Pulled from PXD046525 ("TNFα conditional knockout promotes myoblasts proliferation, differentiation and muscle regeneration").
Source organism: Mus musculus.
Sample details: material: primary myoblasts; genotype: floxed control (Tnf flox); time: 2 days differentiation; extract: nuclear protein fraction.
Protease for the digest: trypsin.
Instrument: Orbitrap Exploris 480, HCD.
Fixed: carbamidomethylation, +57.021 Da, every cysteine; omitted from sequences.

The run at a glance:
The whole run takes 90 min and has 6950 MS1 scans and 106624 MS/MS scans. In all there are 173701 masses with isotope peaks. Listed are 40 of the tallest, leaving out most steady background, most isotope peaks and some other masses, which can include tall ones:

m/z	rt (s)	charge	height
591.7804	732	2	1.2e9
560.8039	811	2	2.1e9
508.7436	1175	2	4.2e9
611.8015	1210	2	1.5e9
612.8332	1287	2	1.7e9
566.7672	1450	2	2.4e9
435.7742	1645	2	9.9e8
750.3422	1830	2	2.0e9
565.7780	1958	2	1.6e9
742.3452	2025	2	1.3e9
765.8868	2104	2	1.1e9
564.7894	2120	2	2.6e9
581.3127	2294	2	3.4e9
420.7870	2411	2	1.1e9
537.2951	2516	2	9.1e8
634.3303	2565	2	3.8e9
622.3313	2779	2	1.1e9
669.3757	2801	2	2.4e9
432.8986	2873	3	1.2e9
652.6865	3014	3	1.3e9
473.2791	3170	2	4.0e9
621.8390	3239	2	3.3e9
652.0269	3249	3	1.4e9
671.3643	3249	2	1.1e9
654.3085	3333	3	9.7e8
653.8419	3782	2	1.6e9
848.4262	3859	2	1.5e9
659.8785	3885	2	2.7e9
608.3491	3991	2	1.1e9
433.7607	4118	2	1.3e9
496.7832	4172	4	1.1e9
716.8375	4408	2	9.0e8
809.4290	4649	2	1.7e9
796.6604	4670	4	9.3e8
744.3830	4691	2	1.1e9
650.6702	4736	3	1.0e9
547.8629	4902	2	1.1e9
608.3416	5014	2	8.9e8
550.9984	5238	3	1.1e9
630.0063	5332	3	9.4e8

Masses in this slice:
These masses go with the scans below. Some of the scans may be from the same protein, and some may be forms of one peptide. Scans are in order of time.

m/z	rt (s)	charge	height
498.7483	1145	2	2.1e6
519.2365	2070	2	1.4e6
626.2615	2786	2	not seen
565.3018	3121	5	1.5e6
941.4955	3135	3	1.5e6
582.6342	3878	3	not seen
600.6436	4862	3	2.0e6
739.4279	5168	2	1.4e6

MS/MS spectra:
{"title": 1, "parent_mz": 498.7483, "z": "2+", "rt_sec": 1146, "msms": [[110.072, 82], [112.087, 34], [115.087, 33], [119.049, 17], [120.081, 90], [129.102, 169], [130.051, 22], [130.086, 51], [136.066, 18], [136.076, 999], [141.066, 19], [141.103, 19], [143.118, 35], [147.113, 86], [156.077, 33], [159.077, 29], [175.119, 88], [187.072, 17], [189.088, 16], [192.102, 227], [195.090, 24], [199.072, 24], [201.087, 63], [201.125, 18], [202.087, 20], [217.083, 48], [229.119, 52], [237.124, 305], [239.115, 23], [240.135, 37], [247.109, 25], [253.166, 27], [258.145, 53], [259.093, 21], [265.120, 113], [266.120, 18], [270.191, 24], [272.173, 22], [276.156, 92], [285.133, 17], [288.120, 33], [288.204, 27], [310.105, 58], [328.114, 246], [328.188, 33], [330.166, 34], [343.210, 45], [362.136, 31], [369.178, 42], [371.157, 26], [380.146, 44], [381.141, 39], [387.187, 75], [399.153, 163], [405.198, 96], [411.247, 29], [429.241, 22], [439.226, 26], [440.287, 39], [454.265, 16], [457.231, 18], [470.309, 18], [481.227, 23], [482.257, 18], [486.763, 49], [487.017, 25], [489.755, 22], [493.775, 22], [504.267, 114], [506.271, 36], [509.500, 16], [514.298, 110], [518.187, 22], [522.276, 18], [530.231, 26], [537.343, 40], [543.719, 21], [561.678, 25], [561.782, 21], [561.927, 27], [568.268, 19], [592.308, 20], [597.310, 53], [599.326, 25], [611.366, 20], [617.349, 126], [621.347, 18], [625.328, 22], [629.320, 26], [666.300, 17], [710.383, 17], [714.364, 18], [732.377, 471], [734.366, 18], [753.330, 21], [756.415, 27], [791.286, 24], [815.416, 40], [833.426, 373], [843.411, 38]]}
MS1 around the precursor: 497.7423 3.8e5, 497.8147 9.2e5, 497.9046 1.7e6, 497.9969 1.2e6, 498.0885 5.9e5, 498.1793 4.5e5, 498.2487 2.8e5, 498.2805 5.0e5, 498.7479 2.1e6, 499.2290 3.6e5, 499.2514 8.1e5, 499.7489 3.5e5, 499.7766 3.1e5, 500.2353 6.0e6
Peak labels: 147.113 is y(1) +K, 276.156 is y(2) +E, 405.198 is y(3) +E, 504.267 is y(4) +V, 617.349 is y(5) +L, 732.377 is y(6) +D, 833.426 is y(7) +T, 265.120 is b(2) +YT, 380.146 is b(3) +D, 129.102 is y(1)-H2O, 130.086 is y(1)-NH3, 258.145 is y(2)-H2O, 387.187 is y(3)-H2O, 714.364 is y(6)-H2O, 815.416 is y(7)-H2O, 247.109 is b(2)-H2O, 362.136 is b(3)-H2O, 237.124 is a(2), 189.088 is int(TD-CO), 199.072 is int(TD-H2O), 201.125 is int(DL-CO), 217.083 is int(TD), 229.119 is int(DL), 259.093 is int(EE), 328.188 is int(DLV), 330.166 is int(TDL), 457.231 is int(DLVE), 136.076 is immonium Y
Candidate: YTDLVEEK (almost certain, 99%)
From: Calpain-6 (Capn6, O35646)

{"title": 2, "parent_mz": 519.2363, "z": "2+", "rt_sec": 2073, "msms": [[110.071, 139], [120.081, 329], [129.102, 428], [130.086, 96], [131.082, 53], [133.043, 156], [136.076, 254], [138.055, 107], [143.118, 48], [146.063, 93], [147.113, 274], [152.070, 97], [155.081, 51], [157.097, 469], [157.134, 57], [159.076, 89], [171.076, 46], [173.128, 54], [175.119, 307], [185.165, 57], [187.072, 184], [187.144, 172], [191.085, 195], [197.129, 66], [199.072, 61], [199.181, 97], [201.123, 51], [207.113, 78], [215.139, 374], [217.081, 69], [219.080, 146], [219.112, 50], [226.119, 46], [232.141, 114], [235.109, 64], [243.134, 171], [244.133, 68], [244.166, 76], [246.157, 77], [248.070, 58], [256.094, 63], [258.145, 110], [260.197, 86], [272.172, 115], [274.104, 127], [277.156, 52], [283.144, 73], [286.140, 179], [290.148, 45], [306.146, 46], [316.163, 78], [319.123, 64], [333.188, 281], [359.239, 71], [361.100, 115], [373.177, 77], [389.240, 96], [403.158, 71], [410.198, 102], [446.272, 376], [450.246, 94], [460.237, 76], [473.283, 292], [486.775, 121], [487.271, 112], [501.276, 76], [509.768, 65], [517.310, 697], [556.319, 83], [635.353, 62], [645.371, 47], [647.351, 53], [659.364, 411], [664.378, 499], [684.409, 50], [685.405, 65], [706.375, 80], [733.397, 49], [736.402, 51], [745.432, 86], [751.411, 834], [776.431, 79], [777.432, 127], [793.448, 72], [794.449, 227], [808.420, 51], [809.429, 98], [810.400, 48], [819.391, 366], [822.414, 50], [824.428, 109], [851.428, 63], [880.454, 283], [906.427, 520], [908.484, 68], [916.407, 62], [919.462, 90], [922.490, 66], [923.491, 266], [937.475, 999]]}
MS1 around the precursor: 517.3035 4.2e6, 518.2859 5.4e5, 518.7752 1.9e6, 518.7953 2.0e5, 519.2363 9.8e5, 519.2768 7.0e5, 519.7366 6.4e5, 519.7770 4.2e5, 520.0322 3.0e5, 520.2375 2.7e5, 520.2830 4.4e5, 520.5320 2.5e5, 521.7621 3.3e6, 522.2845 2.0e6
Peak labels: 175.119 is y(1) +R, 246.157 is y(2) +A, 359.239 is y(3) +L, 473.283 is y(4) +N, 659.364 is y(5) +W, 819.391 is y(6) +C, 410.198 is y(6)(2+), 906.427 is y(7) +S, 219.080 is b(2) +MS, 361.100 is b(3)-H2O, 191.085 is a(2), 133.043 is immonium C(cam)
Candidate: MSCWNLAR (almost certain, 99%)
From: Calpain-6 (Capn6, O35646)

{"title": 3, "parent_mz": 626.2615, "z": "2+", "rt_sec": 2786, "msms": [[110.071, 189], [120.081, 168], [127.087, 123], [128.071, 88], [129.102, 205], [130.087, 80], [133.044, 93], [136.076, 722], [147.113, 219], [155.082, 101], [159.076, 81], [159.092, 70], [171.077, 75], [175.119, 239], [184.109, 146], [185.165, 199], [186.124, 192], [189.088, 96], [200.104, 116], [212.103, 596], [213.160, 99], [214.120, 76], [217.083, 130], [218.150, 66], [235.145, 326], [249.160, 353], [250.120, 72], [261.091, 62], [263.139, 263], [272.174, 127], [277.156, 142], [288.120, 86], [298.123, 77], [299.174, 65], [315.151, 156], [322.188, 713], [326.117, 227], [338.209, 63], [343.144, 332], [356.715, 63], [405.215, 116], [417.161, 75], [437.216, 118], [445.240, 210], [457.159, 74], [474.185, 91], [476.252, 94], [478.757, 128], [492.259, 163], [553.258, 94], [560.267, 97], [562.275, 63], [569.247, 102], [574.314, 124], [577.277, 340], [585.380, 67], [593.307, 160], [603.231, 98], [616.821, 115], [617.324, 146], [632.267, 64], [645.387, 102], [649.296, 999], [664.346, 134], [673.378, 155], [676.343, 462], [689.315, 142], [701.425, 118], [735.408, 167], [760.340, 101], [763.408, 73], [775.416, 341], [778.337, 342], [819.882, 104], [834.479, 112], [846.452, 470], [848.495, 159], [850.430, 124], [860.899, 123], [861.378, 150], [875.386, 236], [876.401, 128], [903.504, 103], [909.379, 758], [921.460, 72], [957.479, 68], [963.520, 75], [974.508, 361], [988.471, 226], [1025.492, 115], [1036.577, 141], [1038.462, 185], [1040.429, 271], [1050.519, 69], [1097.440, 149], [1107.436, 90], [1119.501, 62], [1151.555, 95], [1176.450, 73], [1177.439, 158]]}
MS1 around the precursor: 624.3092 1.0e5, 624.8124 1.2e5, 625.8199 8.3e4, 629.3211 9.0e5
Peak labels: 175.119 is y(1) +R, 778.337 is y(6), 159.076 is b(2) +GT, 288.120 is b(3) +E, 417.161 is b(4) +E, 474.185 is b(5) +G, 133.044 is immonium C(cam)
Candidate: GTEEGSCPVCR (highly likely, 90%)
From: Tripartite motif-containing 30B (Trim30b, E9PVL6)

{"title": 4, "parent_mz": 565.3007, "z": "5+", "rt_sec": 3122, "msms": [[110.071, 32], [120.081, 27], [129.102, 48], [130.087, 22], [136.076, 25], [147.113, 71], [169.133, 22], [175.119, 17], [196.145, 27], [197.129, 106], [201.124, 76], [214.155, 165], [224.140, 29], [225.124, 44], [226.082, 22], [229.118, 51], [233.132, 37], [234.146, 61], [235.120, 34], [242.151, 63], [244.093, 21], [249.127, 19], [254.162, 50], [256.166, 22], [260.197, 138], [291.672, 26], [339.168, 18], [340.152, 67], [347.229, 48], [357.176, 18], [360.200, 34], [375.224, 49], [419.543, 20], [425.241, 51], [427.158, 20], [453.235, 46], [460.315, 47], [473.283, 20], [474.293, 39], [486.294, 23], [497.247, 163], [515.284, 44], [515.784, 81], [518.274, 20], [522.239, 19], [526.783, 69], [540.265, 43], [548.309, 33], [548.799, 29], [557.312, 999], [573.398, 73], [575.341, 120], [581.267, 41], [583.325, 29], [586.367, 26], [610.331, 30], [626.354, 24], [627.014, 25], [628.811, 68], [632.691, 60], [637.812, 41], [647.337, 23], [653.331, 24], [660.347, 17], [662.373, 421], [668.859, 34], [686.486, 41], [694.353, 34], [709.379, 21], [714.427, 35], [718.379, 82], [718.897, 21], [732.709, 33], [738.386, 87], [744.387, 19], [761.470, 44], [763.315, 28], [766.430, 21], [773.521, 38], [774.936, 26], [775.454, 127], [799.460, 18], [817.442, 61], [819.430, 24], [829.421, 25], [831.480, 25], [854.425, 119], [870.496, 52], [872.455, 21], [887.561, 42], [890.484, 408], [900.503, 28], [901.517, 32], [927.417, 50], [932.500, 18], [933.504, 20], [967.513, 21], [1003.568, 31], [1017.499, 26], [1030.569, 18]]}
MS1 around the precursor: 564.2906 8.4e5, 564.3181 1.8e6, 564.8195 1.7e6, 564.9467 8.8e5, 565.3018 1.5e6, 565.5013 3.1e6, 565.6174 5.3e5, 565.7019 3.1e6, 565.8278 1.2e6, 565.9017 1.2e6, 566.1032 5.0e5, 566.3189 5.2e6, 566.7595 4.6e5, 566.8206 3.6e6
Peak labels: 175.119 is y(1) +R, 360.200 is y(3) +QG, 473.283 is y(4) +I, 586.367 is y(5) +L, 714.427 is y(6) +Q, 526.783 is y(9)(2+) +SNH, 583.325 is y(10)(2+) +I, 668.859 is y(12)(2+) +GN, 774.936 is y(14)(2+) +IV, 831.480 is y(15)(2+) +L, 632.691 is y(17)(3+) +PH, 709.379 is y(19)(3+) +DD, 738.386 is y(20)(3+) +S, 254.162 is b(2) +RP, 497.247 is b(4) +QD, 249.127 is b(4)(2+), 610.331 is b(5) +I, 927.417 is b(8) +SDD, 581.267 is b(10)(2+) +PH, 637.812 is b(11)(2+) +L, 694.353 is b(12)(2+) +I, 829.421 is b(15)(2+) +VGN, 518.274 is y(9)-NH3(2+), 660.347 is y(12)-NH3(2+), 628.811 is b(11)-H2O(2+), 110.071 is immonium H
Candidate: RPQDISDDPHLIVGNISNHQLIQGR (almost certain, 99%)
From: Calpain-6 (Capn6, O35646)

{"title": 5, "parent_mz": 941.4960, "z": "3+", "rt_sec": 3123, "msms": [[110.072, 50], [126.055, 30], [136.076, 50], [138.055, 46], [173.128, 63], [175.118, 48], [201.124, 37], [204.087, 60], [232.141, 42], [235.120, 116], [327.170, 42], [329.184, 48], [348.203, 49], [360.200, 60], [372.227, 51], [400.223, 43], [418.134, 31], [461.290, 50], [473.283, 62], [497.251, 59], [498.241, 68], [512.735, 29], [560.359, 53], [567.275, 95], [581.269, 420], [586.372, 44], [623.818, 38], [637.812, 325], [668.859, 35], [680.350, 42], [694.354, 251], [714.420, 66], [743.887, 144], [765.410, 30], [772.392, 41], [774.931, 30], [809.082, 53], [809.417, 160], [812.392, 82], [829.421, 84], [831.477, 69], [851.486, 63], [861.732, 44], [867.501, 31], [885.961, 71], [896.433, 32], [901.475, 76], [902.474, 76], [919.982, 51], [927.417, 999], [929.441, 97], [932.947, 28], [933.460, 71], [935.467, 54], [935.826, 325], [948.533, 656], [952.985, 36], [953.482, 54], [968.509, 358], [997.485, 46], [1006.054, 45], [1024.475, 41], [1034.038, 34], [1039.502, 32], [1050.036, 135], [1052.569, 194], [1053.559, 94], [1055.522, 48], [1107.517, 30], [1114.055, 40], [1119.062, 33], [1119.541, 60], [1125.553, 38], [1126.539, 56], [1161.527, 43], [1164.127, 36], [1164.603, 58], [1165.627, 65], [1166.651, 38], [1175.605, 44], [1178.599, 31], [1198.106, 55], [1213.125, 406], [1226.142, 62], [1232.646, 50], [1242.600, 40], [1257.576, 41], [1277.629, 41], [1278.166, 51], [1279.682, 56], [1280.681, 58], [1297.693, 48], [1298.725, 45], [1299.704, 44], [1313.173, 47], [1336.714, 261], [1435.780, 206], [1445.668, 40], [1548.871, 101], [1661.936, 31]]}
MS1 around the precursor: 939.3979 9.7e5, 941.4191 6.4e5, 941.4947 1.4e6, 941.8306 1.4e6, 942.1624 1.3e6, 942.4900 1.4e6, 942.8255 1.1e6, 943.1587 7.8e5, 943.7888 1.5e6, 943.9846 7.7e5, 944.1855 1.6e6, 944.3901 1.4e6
The same neutral mass as scan 4, in a different charge state and at about the same time. The peaks in common include that scan's y(1), y(3), y(4), y(5), y(6), y(12)(2+), y(14)(2+) and y(15)(2+).
Peak labels: 175.118 is y(1) +R, 232.141 is y(2) +G, 360.200 is y(3) +Q, 473.283 is y(4) +I, 586.372 is y(5) +L, 714.420 is y(6) +Q, 851.486 is y(7) +H, 1052.569 is y(9) +SN, 1165.627 is y(10) +I, 1279.682 is y(11) +N, 1336.714 is y(12) +G, 668.859 is y(12)(2+), 1435.780 is y(13) +V, 1548.871 is y(14) +I, 774.931 is y(14)(2+), 1661.936 is y(15) +L, 831.477 is y(15)(2+), 948.533 is y(17)(2+) +PH, 1006.054 is y(18)(2+) +D, 497.251 is b(4), 812.392 is b(7) +ISD, 927.417 is b(8) +D, 1024.475 is b(9) +P, 512.735 is b(9)(2+), 1161.527 is b(10) +H, 581.269 is b(10)(2+), 637.812 is b(11)(2+) +L, 694.354 is b(12)(2+) +I, 743.887 is b(13)(2+) +V, 772.392 is b(14)(2+) +G, 829.421 is b(15)(2+) +N, 885.961 is b(16)(2+) +I, 1119.062 is b(20)(2+), 1175.605 is b(21)(2+) +L, 1257.576 is b(11)-NH3, 935.826 is p-NH3(3+), 173.128 is int(IS-CO), 201.124 is int(IS), 235.120 is int(PH), 348.203 is int(PHL), 461.290 is int(PHLI), 560.359 is int(PHLIV), 110.072 is immonium H, 1280.681 is y(11)+i
Candidate: RPQDISDDPHLIVGNISNHQLIQGR (almost certain, 99%)
From: Calpain-6 (Capn6, O35646)

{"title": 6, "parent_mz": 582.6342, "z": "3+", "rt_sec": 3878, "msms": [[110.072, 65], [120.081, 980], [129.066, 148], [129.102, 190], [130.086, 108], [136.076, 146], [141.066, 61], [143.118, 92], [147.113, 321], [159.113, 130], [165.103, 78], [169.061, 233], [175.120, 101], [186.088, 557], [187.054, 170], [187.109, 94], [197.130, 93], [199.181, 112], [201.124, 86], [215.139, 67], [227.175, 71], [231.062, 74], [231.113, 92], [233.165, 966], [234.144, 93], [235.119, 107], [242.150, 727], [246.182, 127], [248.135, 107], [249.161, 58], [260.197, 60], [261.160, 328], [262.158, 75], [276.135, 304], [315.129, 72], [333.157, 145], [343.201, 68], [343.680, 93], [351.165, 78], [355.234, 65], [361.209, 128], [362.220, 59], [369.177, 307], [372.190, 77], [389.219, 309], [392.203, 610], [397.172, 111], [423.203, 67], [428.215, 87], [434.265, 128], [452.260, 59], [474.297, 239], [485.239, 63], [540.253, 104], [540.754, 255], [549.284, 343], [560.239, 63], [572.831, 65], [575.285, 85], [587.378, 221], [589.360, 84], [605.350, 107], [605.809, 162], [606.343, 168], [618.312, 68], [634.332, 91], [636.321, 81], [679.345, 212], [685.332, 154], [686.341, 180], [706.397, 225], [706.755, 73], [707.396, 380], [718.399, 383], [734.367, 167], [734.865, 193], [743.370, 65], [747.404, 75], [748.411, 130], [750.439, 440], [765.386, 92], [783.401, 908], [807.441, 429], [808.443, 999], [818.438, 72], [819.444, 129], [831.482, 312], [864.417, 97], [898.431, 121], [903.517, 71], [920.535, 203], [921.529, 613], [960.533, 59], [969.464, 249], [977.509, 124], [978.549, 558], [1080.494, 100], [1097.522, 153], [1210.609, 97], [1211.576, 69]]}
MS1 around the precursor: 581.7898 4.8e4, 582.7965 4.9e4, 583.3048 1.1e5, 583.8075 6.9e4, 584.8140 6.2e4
Peak labels: 147.113 is y(1) +K, 234.144 is y(2) +S, 434.265 is y(4) +SL, 549.284 is y(5) +N[+0.9840], 686.341 is y(6) +H, 343.680 is y(6)(2+), 783.401 is y(7) +P, 392.203 is y(7)(2+), 898.431 is y(8) +D, 969.464 is y(9) +A, 485.239 is y(9)(2+), 1097.522 is y(10) +Q, 1210.609 is y(11) +L, 605.809 is y(11)(2+), 679.345 is y(12)(2+) +F, 743.370 is y(13)(2+) +Q, 261.160 is b(2) +LF, 389.219 is b(3) +Q, 129.102 is y(1)-H2O, 130.086 is y(1)-NH3, 765.386 is y(7)-H2O, 1080.494 is y(10)-NH3, 540.253 is y(10)-H2O(2+), 540.754 is y(10)-NH3(2+), 734.367 is y(13)-H2O(2+), 734.865 is y(13)-NH3(2+), 372.190 is b(3)-NH3, 233.165 is a(2), 315.129 is int(QAD), 423.203 is int(FQF), 428.215 is int(LQAD), 110.072 is immonium H, 120.081 is immonium F
Candidate: LFQFLQADPHN[+0.9840]SLSK (almost certain, 99%)
From: Enhancer of mRNA-decapping protein 4 (Edc4, Q3UJB9)

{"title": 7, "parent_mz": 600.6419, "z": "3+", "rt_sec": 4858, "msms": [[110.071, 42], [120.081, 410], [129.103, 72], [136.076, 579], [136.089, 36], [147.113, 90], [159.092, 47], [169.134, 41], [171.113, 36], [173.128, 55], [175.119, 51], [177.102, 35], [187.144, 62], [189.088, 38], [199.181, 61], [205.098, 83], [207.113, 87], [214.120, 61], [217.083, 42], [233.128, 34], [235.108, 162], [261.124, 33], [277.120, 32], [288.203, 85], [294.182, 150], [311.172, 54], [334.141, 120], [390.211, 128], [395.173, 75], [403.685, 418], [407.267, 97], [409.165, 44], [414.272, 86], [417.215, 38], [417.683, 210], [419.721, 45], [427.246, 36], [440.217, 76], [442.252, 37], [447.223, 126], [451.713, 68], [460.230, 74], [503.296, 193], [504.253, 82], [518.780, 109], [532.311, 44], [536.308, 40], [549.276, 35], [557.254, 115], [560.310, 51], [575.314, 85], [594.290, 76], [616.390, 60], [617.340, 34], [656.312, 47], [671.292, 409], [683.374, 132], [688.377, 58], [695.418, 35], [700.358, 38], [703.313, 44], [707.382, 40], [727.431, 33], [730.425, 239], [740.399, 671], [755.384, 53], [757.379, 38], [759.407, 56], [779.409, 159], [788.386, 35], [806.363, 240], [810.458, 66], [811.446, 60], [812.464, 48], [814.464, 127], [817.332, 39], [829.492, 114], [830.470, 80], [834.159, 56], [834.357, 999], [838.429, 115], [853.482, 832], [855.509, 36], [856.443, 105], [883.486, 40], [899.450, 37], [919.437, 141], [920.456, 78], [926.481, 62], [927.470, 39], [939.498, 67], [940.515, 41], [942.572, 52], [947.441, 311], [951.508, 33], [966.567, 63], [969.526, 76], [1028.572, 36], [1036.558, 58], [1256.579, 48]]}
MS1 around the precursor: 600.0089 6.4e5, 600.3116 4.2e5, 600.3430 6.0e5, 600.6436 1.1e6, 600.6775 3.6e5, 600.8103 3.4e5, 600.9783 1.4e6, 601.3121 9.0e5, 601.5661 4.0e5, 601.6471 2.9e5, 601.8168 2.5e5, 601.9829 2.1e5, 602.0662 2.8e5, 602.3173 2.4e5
Peak labels: 147.113 is y(1) +K, 294.182 is y(2) +F, 407.267 is y(3) +L, 536.308 is y(4) +E, 683.374 is y(5) +F, 740.399 is y(6) +G, 853.482 is y(7) +I, 427.246 is y(7)(2+), 966.567 is y(8) +I, 557.254 is b(5), 671.292 is b(6) +N, 834.357 is b(7) +Y, 417.683 is b(7)(2+), 947.441 is b(8) +I, 129.103 is y(1)-H2O, 817.332 is b(7)-NH3, 409.165 is b(7)-NH3(2+), 806.363 is a(7), 171.113 is int(IG), 177.102 is int(GF-CO), 205.098 is int(GF), 277.120 is int(FE), 334.141 is int(GFE), 447.223 is int(IGFE), 120.081 is immonium F, 136.076 is immonium Y
Candidate: MGRPDNYIIGFELFK (almost certain, 99%)
From: Calpain-6 (Capn6, O35646)

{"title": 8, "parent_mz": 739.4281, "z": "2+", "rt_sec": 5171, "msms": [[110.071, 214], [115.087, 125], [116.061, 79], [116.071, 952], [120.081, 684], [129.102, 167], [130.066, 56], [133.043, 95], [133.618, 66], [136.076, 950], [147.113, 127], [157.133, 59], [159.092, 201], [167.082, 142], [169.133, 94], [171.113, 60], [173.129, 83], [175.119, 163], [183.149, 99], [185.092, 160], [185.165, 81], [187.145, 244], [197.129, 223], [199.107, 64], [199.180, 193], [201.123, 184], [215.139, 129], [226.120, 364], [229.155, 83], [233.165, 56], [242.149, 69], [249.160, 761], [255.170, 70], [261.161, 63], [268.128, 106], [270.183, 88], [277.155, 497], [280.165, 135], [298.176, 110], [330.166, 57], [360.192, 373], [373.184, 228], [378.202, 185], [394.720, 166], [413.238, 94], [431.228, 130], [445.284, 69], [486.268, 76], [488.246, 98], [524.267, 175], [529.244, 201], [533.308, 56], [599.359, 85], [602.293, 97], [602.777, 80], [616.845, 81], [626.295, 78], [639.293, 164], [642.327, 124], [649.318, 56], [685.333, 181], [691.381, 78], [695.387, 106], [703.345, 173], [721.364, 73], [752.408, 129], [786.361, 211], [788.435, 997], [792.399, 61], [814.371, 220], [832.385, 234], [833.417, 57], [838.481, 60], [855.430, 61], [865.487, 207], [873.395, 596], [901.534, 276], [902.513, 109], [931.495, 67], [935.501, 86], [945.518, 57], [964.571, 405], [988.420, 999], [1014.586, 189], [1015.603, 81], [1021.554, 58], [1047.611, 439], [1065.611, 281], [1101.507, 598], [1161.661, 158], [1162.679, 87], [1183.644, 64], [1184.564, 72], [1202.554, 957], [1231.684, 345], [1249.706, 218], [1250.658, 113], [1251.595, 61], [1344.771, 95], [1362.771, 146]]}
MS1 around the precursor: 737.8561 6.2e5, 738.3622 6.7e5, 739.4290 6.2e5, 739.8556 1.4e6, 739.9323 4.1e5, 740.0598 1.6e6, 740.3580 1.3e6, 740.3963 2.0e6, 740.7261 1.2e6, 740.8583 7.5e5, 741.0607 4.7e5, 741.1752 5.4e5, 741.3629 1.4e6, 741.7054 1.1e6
Peak labels: 116.071 is y(1) +P, 229.155 is y(2) +L, 413.238 is y(4) +PS, 201.123 is b(2) +LS, 695.387 is b(6), 752.408 is b(7) +G, 865.487 is b(8) +L, 964.571 is b(9) +V, 1065.611 is b(10) +T, 533.308 is b(10)(2+), 1162.679 is b(11) +P, 1249.706 is b(12) +S, 1362.771 is b(13) +L, 298.176 is y(3)-H2O, 902.513 is y(9)-H2O, 1015.603 is y(10)-H2O, 1047.611 is b(10)-H2O, 1231.684 is b(12)-H2O, 1344.771 is b(13)-H2O, 173.129 is a(2), 270.183 is int(GLV), 110.071 is immonium H
Candidate: LSLMLHGLVTPSLP (almost certain, 99%)
From: Enhancer of mRNA-decapping protein 4 (Edc4, Q3UJB9)
Probably mixed in: YLTLDSFDAMFR (2+, m/z 739.85): 175.119 is y(1), 277.155 is b(2), 378.202 is b(3), 524.267 is y(4), 639.293 is y(5), 786.361 is y(6), 873.395 is y(7), 988.420 is y(8), 1101.507 is y(9), 1202.554 is y(10)

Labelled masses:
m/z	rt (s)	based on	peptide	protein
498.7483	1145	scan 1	YTDLVEEK	Capn6
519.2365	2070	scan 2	MSCWNLAR	Capn6
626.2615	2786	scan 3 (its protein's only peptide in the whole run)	GTEEGSCPVCR	Trim30b (rests on one peptide)
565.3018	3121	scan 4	RPQDISDDPHLIVGNISNHQLIQGR	Capn6
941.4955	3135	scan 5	RPQDISDDPHLIVGNISNHQLIQGR	Capn6
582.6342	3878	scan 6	LFQFLQADPHN[+0.9840]SLSK	Edc4
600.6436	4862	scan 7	MGRPDNYIIGFELFK	Capn6
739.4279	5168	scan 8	LSLMLHGLVTPSLP	Edc4

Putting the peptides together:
- Scans 1, 2, 4, 5 and 7: 4 peptides of Calpain-6 (Capn6, O35646). These scans cover residues 53-77, 204-211, 413-427 and 504-511 of its 641 residues.
- Scans 6 and 8: 2 peptides of Enhancer of mRNA-decapping protein 4 (Edc4, Q3UJB9). These scans cover residues 1374-1388 and 1393-1406 of its 1406 residues.